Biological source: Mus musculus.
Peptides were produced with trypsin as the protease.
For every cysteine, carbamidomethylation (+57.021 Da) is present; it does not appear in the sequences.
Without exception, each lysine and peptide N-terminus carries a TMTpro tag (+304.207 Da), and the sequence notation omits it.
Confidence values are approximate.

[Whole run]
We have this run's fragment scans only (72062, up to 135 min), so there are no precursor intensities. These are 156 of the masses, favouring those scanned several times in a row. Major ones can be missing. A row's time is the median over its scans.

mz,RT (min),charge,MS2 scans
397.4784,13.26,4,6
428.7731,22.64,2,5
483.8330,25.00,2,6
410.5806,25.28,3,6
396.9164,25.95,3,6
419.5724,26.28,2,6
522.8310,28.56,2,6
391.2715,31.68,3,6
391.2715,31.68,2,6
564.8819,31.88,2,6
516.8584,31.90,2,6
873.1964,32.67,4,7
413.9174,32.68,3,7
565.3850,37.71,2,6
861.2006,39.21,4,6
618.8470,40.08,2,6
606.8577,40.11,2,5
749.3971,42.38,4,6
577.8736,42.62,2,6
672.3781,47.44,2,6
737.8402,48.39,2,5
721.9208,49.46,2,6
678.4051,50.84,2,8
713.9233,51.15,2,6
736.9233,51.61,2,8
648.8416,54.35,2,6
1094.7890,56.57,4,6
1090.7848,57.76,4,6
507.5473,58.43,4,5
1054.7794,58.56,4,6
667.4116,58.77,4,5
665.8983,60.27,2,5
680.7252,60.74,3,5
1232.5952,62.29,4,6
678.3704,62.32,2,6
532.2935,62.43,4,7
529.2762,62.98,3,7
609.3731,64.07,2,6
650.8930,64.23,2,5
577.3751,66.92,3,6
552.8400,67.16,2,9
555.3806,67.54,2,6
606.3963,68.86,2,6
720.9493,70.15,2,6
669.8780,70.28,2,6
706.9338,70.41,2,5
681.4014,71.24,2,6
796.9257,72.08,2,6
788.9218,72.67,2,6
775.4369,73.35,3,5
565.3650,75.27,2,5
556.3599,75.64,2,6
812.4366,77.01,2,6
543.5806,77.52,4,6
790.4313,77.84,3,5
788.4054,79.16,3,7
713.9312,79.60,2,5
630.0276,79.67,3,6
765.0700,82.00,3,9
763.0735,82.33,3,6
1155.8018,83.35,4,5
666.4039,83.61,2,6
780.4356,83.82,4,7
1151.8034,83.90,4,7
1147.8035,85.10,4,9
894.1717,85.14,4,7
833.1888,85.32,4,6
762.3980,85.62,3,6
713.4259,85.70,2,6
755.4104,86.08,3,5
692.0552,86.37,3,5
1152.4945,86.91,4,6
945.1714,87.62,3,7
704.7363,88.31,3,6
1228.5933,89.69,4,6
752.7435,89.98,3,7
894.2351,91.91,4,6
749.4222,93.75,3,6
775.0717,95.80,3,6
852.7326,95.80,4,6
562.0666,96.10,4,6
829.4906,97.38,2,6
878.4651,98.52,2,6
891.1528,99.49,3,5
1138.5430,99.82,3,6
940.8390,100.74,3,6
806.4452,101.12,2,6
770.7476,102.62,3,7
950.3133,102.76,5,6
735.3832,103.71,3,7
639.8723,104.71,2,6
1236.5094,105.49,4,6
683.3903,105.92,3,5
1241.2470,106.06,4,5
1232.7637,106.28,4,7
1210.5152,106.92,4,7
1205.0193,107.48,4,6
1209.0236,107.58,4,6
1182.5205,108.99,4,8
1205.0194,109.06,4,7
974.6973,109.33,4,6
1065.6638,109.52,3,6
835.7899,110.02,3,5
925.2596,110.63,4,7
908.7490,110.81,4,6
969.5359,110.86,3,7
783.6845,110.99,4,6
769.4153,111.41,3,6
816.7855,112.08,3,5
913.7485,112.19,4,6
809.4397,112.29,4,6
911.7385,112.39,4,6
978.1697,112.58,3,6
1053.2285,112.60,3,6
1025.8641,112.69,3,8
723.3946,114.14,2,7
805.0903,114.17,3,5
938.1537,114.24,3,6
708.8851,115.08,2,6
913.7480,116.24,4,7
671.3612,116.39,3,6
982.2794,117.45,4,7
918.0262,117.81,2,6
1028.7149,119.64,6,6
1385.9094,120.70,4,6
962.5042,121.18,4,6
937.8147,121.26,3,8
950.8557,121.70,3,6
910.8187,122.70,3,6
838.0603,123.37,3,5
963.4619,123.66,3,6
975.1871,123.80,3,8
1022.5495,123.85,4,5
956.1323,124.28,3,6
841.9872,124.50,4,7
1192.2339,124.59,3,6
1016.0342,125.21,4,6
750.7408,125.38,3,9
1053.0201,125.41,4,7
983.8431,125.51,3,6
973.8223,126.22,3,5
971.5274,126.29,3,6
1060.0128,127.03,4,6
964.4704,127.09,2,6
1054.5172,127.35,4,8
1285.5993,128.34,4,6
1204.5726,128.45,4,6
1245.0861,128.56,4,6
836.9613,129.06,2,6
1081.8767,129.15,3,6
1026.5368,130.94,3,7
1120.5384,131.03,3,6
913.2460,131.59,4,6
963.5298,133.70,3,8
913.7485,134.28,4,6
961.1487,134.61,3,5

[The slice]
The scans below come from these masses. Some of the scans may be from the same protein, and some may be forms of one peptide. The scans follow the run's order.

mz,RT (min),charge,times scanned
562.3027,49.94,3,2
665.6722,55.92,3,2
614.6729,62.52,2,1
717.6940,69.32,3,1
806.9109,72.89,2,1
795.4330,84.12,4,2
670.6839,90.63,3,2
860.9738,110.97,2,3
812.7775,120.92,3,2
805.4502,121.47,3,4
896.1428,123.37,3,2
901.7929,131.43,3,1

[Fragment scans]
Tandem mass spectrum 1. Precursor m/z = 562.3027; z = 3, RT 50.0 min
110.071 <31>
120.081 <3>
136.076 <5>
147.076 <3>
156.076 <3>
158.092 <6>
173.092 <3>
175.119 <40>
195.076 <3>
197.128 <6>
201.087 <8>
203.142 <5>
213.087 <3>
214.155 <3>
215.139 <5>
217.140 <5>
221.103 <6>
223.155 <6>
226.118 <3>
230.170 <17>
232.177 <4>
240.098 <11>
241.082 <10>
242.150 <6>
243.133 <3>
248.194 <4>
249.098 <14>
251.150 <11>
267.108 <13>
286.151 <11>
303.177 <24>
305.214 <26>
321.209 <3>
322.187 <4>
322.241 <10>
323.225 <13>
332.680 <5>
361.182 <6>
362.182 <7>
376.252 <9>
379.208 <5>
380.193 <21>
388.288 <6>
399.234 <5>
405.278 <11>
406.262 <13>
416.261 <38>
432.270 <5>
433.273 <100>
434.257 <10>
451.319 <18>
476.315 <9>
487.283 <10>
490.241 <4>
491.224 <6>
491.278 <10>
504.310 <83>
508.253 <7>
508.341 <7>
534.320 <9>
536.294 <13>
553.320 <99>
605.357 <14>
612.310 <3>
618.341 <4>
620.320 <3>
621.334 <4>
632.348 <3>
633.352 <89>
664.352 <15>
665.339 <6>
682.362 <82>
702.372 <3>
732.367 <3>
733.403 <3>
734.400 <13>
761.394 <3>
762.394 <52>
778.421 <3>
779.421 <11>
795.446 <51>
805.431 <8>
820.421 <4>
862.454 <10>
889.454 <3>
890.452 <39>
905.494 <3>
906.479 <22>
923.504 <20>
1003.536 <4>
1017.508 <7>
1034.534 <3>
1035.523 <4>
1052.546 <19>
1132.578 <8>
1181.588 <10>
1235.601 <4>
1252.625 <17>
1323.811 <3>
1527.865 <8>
Identified fragments:
* 175.119 = y1 +R
* 303.177 = y2 +Q
* 416.261 = y3 +L
* 553.320 = y4 +H
* 682.362 = y5 +E
* 795.446 = y6 +I
* 923.504 = y7 +Q
* 1052.546 = y8 +E
* 1181.588 = y9 +E
* 1252.625 = y10 +A
* 433.273 = b1 +Q
* 504.310 = b2 +A
* 633.352 = b3 +E
* 762.394 = b4 +E
* 890.452 = b5 +Q
* 1003.536 = b6 +I
* 1132.578 = b7 +E
* 158.092 = y1-NH3
* 286.151 = y2-NH3
* 399.234 = y3-NH3
* 536.294 = y4-NH3
* 664.352 = y5-H2O
* 665.339 = y5-NH3
* 332.680 = y5-H2O^2+
* 778.421 = y6-NH3
* 905.494 = y7-H2O
* 906.479 = y7-NH3
* 1034.534 = y8-H2O
* 1035.523 = y8-NH3
* 1235.601 = y10-NH3
* 487.283 = b2-NH3
* 405.278 = a1
* 476.315 = a2
* 605.357 = a3
* 734.400 = a4
* 862.454 = a5
* 173.092 = int. AE-CO
* 201.087 = int. AE
* 214.155 = int. QI-CO
* 215.139 = int. IE-CO
* 223.155 = int. HL-CO
* 242.150 = int. QI
* 243.133 = int. IE
* 249.098 = int. EH-H2O
* 251.150 = int. HL
* 267.108 = int. EH
* 362.182 = int. IEH-H2O
* 379.208 = int. HLQ
* 380.193 = int. IEH
* 508.253 = int. QIEH
* 110.071 = immonium H
* 305.214 = tag ion
Proposed sequence: QAEEQIEHLQR (0.99)

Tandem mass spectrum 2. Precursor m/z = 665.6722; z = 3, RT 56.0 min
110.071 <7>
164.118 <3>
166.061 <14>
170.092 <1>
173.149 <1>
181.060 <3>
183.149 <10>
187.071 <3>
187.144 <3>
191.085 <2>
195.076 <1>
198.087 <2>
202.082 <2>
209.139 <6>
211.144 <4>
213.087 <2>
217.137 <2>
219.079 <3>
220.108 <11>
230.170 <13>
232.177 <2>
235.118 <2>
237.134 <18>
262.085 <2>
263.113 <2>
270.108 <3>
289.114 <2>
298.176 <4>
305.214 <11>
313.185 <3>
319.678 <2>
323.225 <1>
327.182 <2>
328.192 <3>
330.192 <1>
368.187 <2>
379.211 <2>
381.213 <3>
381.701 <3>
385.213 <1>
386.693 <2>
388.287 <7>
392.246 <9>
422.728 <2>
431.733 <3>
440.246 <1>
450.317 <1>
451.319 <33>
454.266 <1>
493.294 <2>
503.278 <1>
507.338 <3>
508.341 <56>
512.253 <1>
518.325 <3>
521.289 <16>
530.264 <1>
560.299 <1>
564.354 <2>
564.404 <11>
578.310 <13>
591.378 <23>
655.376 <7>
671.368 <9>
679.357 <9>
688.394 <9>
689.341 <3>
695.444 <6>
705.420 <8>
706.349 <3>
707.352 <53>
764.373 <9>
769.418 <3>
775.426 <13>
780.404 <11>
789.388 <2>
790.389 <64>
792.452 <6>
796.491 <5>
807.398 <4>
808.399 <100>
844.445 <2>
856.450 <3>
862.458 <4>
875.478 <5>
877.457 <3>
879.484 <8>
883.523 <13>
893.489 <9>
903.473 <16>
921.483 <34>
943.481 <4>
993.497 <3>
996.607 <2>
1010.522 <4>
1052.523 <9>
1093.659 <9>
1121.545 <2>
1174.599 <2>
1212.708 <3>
Identified fragments:
* 451.319 = y1 +K
* 508.341 = y2 +G
* 655.376 = y3 +M(+15.99)
* 328.192 = y3^2+
* 769.418 = y4 +N
* 385.213 = y4^2+
* 856.450 = y5 +S
* 943.481 = y6 +S
* 392.246 = b1 +S
* 521.289 = b2 +E
* 578.310 = b3 +G
* 707.352 = b4 +E
* 808.399 = b5 +T
* 921.483 = b6 +I
* 1052.523 = b7 +M
* 591.378 = y3-CH4SO
* 319.678 = y3-NH3^2+
* 705.420 = y4-CH4SO
* 792.452 = y5-CH4SO
* 879.484 = y6-CH4SO
* 1010.522 = y7-CH4SO
* 503.278 = b2-H2O
* 560.299 = b3-H2O
* 689.341 = b4-H2O
* 790.389 = b5-H2O
* 903.473 = b6-H2O
* 1121.545 = b8-H2O
* 493.294 = a2
* 679.357 = a4
* 780.404 = a5
* 893.489 = a6
* 187.071 = int. EG
* 191.085 = int. MS-CO
* 202.082 = int. SN
* 219.079 = int. MS
* 262.085 = int. NM(+15.99)
* 289.114 = int. SSN
* 305.214 = tag ion
Proposed sequence: SEGETIMSSNM(+15.99)GK (0.99)

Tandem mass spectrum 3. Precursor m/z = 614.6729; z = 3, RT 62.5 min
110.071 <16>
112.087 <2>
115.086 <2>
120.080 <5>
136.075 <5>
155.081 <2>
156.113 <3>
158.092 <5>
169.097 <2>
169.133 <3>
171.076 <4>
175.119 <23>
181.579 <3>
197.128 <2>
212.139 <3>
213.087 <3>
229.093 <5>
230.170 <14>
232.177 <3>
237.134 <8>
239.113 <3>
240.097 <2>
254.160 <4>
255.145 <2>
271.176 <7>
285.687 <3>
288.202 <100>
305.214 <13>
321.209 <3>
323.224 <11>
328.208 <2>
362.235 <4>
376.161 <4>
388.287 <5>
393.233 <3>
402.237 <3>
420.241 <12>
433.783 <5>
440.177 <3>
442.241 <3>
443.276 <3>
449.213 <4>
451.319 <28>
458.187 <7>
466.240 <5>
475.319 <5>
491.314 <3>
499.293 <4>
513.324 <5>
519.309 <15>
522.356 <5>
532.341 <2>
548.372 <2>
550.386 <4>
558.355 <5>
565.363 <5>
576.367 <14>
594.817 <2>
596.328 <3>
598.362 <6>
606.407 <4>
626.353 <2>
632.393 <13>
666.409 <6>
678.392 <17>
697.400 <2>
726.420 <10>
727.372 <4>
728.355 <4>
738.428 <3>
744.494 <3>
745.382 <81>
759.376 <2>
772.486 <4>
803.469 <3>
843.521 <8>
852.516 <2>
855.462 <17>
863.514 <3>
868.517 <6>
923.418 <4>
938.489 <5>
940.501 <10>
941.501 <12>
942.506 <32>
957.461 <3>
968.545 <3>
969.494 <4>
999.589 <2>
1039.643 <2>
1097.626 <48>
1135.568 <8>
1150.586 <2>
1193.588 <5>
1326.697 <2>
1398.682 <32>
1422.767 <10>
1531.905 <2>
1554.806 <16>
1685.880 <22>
Identified fragments:
* 175.119 = y1 +R
* 288.202 = y2 +L
* 745.382 = y7
* 957.461 = y9 +PD
* 1422.767 = y13
* 420.241 = b1 +D
* 519.309 = b2 +V
* 632.393 = b3 +I
* 443.276 = b5^2+ +PR
* 1097.626 = b7 +PD
* 626.353 = b9^2+ +PG
* 1554.806 = b12 +TSD
* 158.092 = y1-NH3
* 271.176 = y2-NH3
* 727.372 = y7-H2O
* 728.355 = y7-NH3
* 1193.588 = y11-NH3
* 868.517 = b5-NH3
* 491.314 = a2
* 155.081 = int. PG
* 213.087 = int. PD
* 254.160 = int. PR
* 458.187 = int. PGTSD
* 466.240 = int. PRPD
* 112.087 = immonium R-NH3
* 305.214 = tag ion
Proposed sequence: DVIPRPDPGTSDLR (0.99)

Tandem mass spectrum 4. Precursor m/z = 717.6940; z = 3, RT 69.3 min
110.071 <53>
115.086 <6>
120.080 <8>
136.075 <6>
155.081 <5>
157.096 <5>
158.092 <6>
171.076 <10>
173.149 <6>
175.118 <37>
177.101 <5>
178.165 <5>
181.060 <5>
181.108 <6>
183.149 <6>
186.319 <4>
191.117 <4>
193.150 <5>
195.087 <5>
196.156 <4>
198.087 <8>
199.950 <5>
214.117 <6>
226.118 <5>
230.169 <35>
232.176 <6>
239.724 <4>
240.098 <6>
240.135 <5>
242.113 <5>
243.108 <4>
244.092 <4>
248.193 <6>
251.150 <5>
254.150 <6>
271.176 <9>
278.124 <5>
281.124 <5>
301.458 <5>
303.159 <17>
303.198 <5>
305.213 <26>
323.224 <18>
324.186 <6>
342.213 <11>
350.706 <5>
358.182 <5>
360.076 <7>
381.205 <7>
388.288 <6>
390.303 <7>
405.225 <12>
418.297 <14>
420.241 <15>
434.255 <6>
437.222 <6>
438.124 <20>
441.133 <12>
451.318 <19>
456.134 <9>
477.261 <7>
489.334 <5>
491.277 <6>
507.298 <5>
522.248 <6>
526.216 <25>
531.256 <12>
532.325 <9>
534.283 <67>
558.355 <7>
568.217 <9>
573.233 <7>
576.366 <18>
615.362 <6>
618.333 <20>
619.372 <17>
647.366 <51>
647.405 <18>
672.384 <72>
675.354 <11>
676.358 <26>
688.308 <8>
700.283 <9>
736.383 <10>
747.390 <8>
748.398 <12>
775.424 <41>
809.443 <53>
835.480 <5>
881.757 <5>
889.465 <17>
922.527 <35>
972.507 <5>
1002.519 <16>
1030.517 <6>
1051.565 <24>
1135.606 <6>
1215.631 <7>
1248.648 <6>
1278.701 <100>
Identified fragments:
* 175.118 = y1 +R
* 532.325 = y4 +IML
* 736.383 = y6 +GM(+15.99)
* 437.222 = y7^2+ +H
* 420.241 = b1 +D
* 477.261 = b2 +G
* 534.283 = b3 +G
* 647.366 = b4 +L
* 775.424 = b5 +Q
* 889.465 = b6 +N
* 158.092 = y1-NH3
* 271.176 = y2-NH3
* 615.362 = y5-CH4SO
* 672.384 = y6-CH4SO
* 809.443 = y7-CH4SO
* 405.225 = y7-CH4SO^2+
* 922.527 = y8-CH4SO
* 1051.565 = y9-CH4SO
* 972.507 = b7-CH4SO
* 619.372 = a4
* 110.071 = immonium H
* 305.213 = tag ion
Proposed sequence: DGGLQNM(+15.99)ELHGM(+15.99)IMLR (0.90)

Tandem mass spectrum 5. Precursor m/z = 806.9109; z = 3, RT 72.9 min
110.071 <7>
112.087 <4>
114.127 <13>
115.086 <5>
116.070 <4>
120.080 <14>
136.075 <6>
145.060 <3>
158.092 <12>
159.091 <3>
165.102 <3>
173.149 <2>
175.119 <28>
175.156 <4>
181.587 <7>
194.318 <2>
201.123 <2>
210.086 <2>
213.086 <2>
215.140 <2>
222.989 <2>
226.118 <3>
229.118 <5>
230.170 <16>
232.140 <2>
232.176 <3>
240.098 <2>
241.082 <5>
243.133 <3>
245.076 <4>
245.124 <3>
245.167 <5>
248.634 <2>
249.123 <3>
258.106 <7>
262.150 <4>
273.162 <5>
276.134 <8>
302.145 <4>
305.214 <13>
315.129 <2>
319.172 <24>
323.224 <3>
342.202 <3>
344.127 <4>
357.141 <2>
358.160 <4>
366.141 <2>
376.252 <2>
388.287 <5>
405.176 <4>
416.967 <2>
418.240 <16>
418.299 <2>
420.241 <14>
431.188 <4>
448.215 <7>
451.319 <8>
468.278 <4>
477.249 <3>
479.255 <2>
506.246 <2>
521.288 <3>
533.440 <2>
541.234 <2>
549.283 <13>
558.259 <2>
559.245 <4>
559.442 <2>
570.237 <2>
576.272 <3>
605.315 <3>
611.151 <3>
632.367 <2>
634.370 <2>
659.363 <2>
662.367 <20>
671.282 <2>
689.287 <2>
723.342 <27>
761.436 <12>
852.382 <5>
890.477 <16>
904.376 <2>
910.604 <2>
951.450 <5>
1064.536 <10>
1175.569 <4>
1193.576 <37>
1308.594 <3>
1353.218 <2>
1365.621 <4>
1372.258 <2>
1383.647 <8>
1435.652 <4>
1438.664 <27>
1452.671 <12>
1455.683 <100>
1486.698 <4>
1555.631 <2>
Identified fragments: no ion series assigned
Proposed sequence: no reliable match
Part of the spectrum fits: DELVEFQEGSR (2+), giving y1 175.119, y2 262.150, y3 319.172, y4 448.215, b2 549.283, y5 576.272, b3 662.367, y6 723.342, b4 761.436, y7 852.382, b5 890.477, y8 951.450, y9 1064.536, y10 1193.576

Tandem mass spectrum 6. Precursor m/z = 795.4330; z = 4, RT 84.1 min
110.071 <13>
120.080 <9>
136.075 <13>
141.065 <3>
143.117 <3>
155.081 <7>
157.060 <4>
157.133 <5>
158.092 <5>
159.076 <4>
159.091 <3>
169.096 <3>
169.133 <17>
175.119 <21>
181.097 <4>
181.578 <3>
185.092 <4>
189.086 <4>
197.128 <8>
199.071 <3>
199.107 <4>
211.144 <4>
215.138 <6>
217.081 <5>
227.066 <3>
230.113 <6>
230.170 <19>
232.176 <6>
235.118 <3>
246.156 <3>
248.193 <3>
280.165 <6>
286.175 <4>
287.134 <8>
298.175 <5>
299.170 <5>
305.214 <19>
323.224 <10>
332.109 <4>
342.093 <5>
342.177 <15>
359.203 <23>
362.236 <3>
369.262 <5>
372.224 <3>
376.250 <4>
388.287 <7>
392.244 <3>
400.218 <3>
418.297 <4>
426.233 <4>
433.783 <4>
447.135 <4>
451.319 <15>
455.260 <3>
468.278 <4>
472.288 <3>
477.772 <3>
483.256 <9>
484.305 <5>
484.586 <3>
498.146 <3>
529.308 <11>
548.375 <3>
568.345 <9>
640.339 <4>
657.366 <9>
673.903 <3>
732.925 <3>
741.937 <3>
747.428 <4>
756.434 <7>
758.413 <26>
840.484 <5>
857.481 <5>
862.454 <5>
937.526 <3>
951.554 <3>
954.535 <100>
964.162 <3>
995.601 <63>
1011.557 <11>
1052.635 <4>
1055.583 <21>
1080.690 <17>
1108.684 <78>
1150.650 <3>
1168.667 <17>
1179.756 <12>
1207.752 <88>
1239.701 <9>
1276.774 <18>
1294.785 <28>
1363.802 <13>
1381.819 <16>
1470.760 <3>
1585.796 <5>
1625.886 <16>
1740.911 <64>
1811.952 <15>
Identified fragments:
* 175.119 = y1 +R
* 359.203 = y3 +PS
* 472.288 = y4 +L
* 529.308 = y5 +G
* 657.366 = y6 +Q
* 758.413 = y7 +T
* 857.481 = y8 +V
* 954.535 = y9 +P
* 477.772 = y9^2+
* 1055.583 = y10 +T
* 1168.667 = y11 +L
* 1239.701 = y12 +A
* 369.262 = b1^2+ +K
* 433.783 = b2^2+ +E
* 995.601 = b3 +E
* 1108.684 = b4 +L
* 1207.752 = b5 +V
* 1294.785 = b6 +S
* 1381.819 = b7 +S
* 1625.886 = b9 +ED
* 1740.911 = b10 +D
* 1811.952 = b11 +A
* 158.092 = y1-NH3
* 342.177 = y3-NH3
* 455.260 = y4-NH3
* 640.339 = y6-NH3
* 1150.650 = y11-H2O
* 1276.774 = b6-H2O
* 1363.802 = b7-H2O
* 862.454 = b10-NH3^2+
* 1080.690 = a4
* 1179.756 = a5
* 169.133 = int. PV-CO
* 181.097 = int. TP-H2O
* 185.092 = int. PS
* 189.086 = int. SE-CO
* 197.128 = int. PV
* 199.071 = int. SE-H2O
* 199.107 = int. TP
* 211.144 = int. LP
* 215.138 = int. LT
* 217.081 = int. SE
* 230.113 = int. TQ
* 280.165 = int. TPV-H2O
* 286.175 = int. ALT
* 287.134 = int. TQG
* 298.175 = int. TPV
* 299.170 = int. QGL
* 332.109 = int. SED
* 400.218 = int. TQGL
* 426.233 = int. PVTQ
* 447.135 = int. SEDD
* 483.256 = int. PVTQG
* 305.214 = tag ion
Proposed sequence: KEELVSSEDDAQALTPVTQGLPSR (0.99)

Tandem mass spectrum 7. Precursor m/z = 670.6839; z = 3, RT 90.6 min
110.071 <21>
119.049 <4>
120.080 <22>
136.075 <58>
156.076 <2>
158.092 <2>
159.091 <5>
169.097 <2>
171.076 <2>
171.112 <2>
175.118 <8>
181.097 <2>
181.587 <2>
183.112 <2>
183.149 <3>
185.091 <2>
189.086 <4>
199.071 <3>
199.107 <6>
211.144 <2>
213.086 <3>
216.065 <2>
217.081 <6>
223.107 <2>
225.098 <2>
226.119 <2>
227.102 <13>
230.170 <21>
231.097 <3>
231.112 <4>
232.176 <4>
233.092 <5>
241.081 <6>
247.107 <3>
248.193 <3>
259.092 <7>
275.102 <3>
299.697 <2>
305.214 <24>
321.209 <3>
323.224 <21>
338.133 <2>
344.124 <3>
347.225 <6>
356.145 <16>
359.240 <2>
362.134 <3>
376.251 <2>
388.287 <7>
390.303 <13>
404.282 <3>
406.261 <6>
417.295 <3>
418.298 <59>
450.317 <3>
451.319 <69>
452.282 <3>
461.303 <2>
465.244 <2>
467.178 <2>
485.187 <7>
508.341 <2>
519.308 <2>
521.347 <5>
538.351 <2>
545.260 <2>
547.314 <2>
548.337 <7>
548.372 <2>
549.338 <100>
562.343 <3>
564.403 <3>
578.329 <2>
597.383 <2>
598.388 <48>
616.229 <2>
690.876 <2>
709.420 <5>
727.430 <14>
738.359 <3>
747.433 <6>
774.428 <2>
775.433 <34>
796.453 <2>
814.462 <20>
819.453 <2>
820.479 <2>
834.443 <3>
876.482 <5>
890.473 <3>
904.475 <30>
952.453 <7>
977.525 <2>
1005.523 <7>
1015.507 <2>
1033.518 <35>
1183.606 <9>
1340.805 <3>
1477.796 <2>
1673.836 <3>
Identified fragments:
* 451.319 = y1 +K
* 598.388 = y2 +F
* 299.697 = y2^2+
* 727.430 = y3 +E
* 814.462 = y4 +S
* 977.525 = y5 +Y
* 418.298 = b1 +I
* 549.338 = b2 +M
* 775.433 = b4 +PE
* 904.475 = b5 +E
* 1033.518 = b6 +E
* 709.420 = y3-H2O
* 796.453 = y4-H2O
* 1015.507 = b6-H2O
* 390.303 = a1
* 521.347 = a2
* 876.482 = a5
* 1005.523 = precursor^2+
* 189.086 = int. SE-CO
* 199.071 = int. SE-H2O
* 199.107 = int. PE-CO
* 217.081 = int. SE
* 227.102 = int. PE
* 231.097 = int. EE-CO
* 241.081 = int. EE-H2O
* 259.092 = int. EE
* 338.133 = int. PEE-H2O
* 356.145 = int. PEE
* 485.187 = int. PEEE
* 120.080 = immonium F
* 136.075 = immonium Y
* 305.214 = tag ion
Proposed sequence: IMPEEEYSEFK (0.99)

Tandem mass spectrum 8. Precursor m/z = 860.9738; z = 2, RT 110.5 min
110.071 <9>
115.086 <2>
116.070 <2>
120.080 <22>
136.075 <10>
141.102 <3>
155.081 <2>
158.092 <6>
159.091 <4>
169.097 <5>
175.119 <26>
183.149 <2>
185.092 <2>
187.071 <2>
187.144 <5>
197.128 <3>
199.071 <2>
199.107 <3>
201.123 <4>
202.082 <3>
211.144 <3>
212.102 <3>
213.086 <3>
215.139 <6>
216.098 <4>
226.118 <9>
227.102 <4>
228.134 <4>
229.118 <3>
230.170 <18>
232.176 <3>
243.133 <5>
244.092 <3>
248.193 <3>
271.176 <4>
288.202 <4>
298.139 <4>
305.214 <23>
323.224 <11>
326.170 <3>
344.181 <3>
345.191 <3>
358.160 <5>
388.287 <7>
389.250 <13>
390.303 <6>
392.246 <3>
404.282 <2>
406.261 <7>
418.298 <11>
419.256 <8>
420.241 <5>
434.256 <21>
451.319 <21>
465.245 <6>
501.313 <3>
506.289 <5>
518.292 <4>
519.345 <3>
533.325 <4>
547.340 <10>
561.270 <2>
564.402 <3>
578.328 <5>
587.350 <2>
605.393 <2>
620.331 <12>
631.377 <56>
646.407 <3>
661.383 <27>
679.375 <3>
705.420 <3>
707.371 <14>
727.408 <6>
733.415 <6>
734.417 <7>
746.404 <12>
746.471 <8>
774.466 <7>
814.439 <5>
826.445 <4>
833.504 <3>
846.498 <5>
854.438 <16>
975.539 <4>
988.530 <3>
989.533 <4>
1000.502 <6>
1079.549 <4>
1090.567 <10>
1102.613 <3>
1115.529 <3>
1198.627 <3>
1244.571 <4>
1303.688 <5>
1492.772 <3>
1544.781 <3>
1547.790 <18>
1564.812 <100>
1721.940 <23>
Identified fragments:
* 175.119 = y1 +R
* 288.202 = y2 +L
* 389.250 = y3 +T
* 518.292 = y4 +E
* 631.377 = y5 +L
* 746.404 = y6 +D
* 988.530 = y8 +LE
* 419.256 = b1 +N
* 506.289 = b2 +S
* 620.331 = b3 +N
* 733.415 = b4 +I
* 846.498 = b5 +L
* 975.539 = b6 +E
* 1090.567 = b7 +D
* 158.092 = y1-NH3
* 271.176 = y2-NH3
* 1198.627 = y10-NH3
* 705.420 = a4
* 326.170 = int. LET-H2O
* 344.181 = int. LET
* 358.160 = int. LED
* 305.214 = tag ion
Proposed sequence: NSNILEDLETLR (0.99)

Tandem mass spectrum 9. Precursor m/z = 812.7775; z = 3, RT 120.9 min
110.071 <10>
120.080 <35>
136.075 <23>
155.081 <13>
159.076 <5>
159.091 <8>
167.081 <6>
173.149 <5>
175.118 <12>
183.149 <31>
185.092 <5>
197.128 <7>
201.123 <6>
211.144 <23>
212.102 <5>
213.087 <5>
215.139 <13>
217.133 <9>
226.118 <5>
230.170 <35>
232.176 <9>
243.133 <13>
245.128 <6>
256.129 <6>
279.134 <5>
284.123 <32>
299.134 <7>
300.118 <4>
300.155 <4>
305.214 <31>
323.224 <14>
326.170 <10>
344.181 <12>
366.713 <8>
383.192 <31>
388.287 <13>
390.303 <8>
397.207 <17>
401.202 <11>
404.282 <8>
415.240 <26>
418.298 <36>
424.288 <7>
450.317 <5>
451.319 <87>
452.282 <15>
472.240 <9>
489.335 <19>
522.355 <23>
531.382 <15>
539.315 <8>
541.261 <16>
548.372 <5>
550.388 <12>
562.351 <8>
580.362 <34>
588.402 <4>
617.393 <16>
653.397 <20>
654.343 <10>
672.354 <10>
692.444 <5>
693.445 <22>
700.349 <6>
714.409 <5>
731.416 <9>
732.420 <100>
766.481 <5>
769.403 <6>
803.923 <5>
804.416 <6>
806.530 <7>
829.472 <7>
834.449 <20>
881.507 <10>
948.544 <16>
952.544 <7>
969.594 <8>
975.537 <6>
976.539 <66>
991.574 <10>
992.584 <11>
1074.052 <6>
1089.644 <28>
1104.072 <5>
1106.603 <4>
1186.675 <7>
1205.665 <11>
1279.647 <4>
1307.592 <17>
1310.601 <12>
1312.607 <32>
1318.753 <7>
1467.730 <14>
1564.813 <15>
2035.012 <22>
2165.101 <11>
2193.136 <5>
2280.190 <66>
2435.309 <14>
Identified fragments:
* 969.594 = y5
* 1106.603 = y6 +D(+21.98)
* 1205.665 = y7 +V
* 1318.753 = y8 +L
* 452.282 = b1 +F
* 539.315 = b2 +S
* 769.403 = b4 +TE
* 1467.730 = b10
* 424.288 = a1
* 120.080 = immonium F
* 136.075 = immonium Y
* 305.214 = tag ion
Proposed sequence: FSTETTFLVDKYEIL with a sodium ion in place of a proton (+21.982 Da) (unlocalised) (0.40) or other (0.60)

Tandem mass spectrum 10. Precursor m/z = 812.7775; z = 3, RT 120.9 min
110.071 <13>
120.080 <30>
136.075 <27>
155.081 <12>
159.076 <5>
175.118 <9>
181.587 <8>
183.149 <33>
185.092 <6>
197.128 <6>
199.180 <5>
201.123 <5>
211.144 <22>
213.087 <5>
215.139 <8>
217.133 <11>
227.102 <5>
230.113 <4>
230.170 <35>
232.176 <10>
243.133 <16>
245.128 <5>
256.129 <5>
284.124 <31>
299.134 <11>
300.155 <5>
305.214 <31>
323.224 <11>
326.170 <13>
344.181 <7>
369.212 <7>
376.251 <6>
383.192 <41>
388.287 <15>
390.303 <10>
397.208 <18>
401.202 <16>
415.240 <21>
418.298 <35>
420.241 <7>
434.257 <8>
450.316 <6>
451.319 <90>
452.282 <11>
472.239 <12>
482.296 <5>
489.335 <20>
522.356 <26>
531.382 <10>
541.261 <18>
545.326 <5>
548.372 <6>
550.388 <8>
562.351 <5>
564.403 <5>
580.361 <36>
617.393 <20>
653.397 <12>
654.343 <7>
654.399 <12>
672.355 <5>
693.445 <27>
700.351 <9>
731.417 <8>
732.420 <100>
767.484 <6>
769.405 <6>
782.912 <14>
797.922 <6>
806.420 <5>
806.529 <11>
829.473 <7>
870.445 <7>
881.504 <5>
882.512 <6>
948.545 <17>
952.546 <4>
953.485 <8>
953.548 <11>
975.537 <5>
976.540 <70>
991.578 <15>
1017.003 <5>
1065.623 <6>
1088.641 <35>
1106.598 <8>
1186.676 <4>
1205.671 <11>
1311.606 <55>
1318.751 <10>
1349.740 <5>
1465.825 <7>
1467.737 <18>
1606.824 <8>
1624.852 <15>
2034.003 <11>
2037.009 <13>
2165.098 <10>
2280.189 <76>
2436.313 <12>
Identified fragments:
* 1106.598 = y6
* 1205.671 = y7 +V
* 1318.751 = y8 +L
* 1465.825 = y9 +F
* 452.282 = b1 +F
* 769.405 = b4 +STE
* 870.445 = b5 +T
* 1467.737 = b10
* 953.485 = b6-H2O
* 2436.313 = precursor
* 120.080 = immonium F
* 136.075 = immonium Y
* 305.214 = tag ion
Proposed sequence: FSTETTFLVDKYEIL and a sodium ion in place of a proton (+21.982 Da), position not fixed by the fragments (0.40) or other (0.60)

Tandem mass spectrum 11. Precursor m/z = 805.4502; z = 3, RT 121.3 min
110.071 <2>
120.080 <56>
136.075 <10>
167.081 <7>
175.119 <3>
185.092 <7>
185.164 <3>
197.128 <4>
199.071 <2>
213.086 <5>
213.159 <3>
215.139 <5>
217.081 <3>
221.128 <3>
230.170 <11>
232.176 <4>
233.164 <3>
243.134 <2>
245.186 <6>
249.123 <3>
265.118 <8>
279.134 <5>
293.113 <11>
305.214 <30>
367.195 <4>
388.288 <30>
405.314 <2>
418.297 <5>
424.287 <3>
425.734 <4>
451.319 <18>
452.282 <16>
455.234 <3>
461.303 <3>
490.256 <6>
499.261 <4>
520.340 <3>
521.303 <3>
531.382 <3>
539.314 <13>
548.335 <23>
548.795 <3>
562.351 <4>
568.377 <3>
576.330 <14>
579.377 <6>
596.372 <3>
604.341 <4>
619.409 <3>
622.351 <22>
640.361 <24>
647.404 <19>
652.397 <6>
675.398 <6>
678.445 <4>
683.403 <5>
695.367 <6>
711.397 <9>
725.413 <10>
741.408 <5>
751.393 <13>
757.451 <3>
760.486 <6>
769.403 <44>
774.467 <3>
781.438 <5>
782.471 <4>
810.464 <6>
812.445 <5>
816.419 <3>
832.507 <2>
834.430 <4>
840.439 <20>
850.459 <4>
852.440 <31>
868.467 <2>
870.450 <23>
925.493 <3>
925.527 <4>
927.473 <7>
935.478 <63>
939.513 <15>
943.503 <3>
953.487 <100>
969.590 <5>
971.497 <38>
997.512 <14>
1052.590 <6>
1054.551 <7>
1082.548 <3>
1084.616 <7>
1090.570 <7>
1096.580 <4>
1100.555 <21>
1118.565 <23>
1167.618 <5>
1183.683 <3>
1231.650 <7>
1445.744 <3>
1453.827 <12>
Identified fragments:
* 245.186 = y2 +IL
* 969.590 = y5 +KYE
* 1084.616 = y6 +D
* 1183.683 = y7 +V
* 452.282 = b1 +F
* 539.314 = b2 +S
* 640.361 = b3 +T
* 769.403 = b4 +E
* 870.450 = b5 +T
* 971.497 = b6 +T
* 1118.565 = b7 +F
* 1231.650 = b8 +L
* 1445.744 = b10 +VD
* 521.303 = b2-H2O
* 622.351 = b3-H2O
* 751.393 = b4-H2O
* 852.440 = b5-H2O
* 953.487 = b6-H2O
* 1100.555 = b7-H2O
* 424.287 = a1
* 741.408 = a4
* 943.503 = a6
* 1090.570 = a7
* 185.164 = int. LV-CO
* 213.159 = int. LV
* 215.139 = int. EI-CO
* 221.128 = int. TF-CO
* 243.134 = int. EI
* 249.123 = int. TF
* 265.118 = int. YE-CO
* 293.113 = int. YE
* 520.340 = int. DK-CO
* 548.335 = int. DK
* 568.377 = int. KY-CO
* 596.372 = int. KY
* 647.404 = int. VDK
* 711.397 = int. DKY
* 725.413 = int. KYE
* 760.486 = int. LVDK
* 810.464 = int. VDKY
* 840.439 = int. DKYE
* 120.080 = immonium F
* 136.075 = immonium Y
* 305.214 = tag ion
Proposed sequence: FSTETTFLVDKYEIL (0.99)

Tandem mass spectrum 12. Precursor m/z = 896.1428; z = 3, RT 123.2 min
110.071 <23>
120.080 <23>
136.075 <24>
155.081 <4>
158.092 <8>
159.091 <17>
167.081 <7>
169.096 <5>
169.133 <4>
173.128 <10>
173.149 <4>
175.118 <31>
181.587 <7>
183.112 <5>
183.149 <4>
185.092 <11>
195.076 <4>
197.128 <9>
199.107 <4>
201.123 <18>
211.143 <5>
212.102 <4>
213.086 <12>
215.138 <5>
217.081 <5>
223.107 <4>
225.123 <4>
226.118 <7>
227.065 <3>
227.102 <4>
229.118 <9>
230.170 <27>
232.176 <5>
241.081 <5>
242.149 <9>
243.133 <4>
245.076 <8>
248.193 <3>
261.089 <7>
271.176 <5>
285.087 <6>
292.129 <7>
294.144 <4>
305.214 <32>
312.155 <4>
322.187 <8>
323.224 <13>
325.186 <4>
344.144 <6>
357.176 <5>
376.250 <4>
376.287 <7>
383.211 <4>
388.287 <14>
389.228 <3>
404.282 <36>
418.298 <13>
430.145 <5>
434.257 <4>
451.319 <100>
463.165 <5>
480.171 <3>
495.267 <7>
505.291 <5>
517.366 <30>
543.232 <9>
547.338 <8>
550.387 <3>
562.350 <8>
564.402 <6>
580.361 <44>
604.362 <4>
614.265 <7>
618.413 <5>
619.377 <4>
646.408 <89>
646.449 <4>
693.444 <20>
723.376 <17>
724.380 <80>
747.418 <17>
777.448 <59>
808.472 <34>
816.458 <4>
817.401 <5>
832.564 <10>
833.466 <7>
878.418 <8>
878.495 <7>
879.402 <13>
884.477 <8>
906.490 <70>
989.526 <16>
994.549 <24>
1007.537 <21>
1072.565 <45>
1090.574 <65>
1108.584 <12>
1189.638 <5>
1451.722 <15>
Identified fragments:
* 451.319 = y1 +K
* 580.361 = y2 +E
* 693.444 = y3 +I
* 808.472 = y4 +D
* 994.549 = y5 +W
* 404.282 = b1 +V
* 517.366 = b2 +L
* 646.408 = b3 +E
* 777.448 = b4 +M
* 906.490 = b5 +E
* 1007.537 = b6 +T
* 1108.584 = b7 +T
* 1451.722 = b10 +VED
* 562.350 = y2-H2O
* 989.526 = b6-H2O
* 1090.574 = b7-H2O
* 1189.638 = b8-H2O
* 376.287 = a1
* 618.413 = a3
* 878.495 = a5
* 173.128 = int. TV-CO
* 183.112 = int. TV-H2O
* 201.123 = int. TV
* 215.138 = int. LE-CO
* 217.081 = int. ED-CO
* 225.123 = int. LE-H2O
* 227.065 = int. ED-H2O
* 229.118 = int. VE
* 242.149 = int. LQ
* 243.133 = int. LE
* 245.076 = int. ED
* 261.089 = int. EM
* 344.144 = int. VED
* 357.176 = int. DLQ
* 159.091 = immonium W
* 305.214 = tag ion
Proposed sequence: VLEMETTVEDLQWDIEK (0.99)

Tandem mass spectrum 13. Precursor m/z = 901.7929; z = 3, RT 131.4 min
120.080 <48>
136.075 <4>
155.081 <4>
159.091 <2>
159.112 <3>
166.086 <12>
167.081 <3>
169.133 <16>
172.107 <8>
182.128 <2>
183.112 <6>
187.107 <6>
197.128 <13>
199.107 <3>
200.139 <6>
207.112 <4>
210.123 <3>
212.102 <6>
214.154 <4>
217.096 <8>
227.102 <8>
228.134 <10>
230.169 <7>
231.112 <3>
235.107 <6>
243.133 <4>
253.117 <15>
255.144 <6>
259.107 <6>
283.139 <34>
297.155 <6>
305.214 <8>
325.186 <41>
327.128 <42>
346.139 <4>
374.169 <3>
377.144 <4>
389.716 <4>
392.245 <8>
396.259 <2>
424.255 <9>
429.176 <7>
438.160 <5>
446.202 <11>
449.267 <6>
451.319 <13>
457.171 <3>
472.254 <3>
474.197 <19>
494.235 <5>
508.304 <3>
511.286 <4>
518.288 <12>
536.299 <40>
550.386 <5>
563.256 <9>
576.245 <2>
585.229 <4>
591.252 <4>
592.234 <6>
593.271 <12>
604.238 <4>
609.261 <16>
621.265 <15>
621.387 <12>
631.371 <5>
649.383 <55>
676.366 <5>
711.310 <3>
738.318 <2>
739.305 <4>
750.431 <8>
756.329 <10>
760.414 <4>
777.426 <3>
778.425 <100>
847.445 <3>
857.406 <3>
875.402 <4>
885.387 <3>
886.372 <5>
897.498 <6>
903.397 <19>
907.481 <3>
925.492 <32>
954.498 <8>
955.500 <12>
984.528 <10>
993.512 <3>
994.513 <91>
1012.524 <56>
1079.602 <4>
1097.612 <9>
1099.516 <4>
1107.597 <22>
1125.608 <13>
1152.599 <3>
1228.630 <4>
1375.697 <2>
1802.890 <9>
Identified fragments:
* 166.086 = y1 +F
* 253.117 = y2 +S
* 676.366 = y6
* 392.245 = b1 +S
* 449.267 = b2 +G
* 536.299 = b3 +S
* 649.383 = b4 +L
* 778.425 = b5 +E
* 925.492 = b6 +F
* 1012.524 = b7 +S
* 1125.608 = b8 +I
* 235.107 = y2-H2O
* 518.288 = b3-H2O
* 631.371 = b4-H2O
* 760.414 = b5-H2O
* 907.481 = b6-H2O
* 994.513 = b7-H2O
* 1107.597 = b8-H2O
* 508.304 = a3
* 621.387 = a4
* 750.431 = a5
* 897.498 = a6
* 984.528 = a7
* 1097.612 = a8
* 155.081 = int. PG
* 159.112 = int. VS-CO
* 169.133 = int. PV-CO
* 187.107 = int. VS
* 197.128 = int. PV
* 200.139 = int. VQ-CO
* 212.102 = int. PN
* 228.134 = int. VQ
* 243.133 = int. LE
* 283.139 = int. PGQ
* 325.186 = int. PVQ
* 327.128 = int. PND
* 377.144 = int. NDF
* 424.255 = int. PVQV
* 472.254 = int. FPVQ
* 474.197 = int. PNDF
* 494.235 = int. PGQPN
* 511.286 = int. PVQVS
* 609.261 = int. PGQPND
* 621.265 = int. PNDFF
* 120.080 = immonium F
* 305.214 = tag ion
Proposed sequence: SGSLEFSIPGQPNDFFPVQVSF (0.99)

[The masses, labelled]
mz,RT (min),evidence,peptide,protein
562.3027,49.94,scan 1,QAEEQIEHLQR,Rnf40
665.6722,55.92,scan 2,SEGETIMSSNM(+15.99)GK,Arcn1
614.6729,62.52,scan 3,DVIPRPDPGTSDLR,Rnf40
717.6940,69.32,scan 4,DGGLQNM(+15.99)ELHGM(+15.99)IMLR,Arcn1
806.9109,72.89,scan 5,unknown,-
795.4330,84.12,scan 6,KEELVSSEDDAQALTPVTQGLPSR,Rnf40
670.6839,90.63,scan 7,IMPEEEYSEFK,Rasa1
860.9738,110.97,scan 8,NSNILEDLETLR,Arcn1
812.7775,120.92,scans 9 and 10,FSTETTFLVDKYEIL with a sodium ion in place of a proton (+21.982 Da) (unlocalised) (only a guess),"Arcn1, if the peptide is right"
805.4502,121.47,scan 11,FSTETTFLVDKYEIL,Arcn1
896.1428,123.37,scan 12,VLEMETTVEDLQWDIEK,Rnf40
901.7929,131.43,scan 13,SGSLEFSIPGQPNDFFPVQVSF,Arcn1

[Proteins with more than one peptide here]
- Scans 1, 3, 6 and 12: 4 peptides of E3 ubiquitin-protein ligase BRE1B (Rnf40, Q3U319). These scans cover residues 134-147, 272-288, 579-602 and 732-742 of its 1001 residues.
- Scans 2, 4, 8, 11 and 13: 5 peptides of Coatomer subunit delta (Arcn1, Q5XJY5). These scans cover residues 73-84, 244-256, 289-304, 451-472 and 497-511 of its 511 residues. Scans 9 and 10 may belong here too.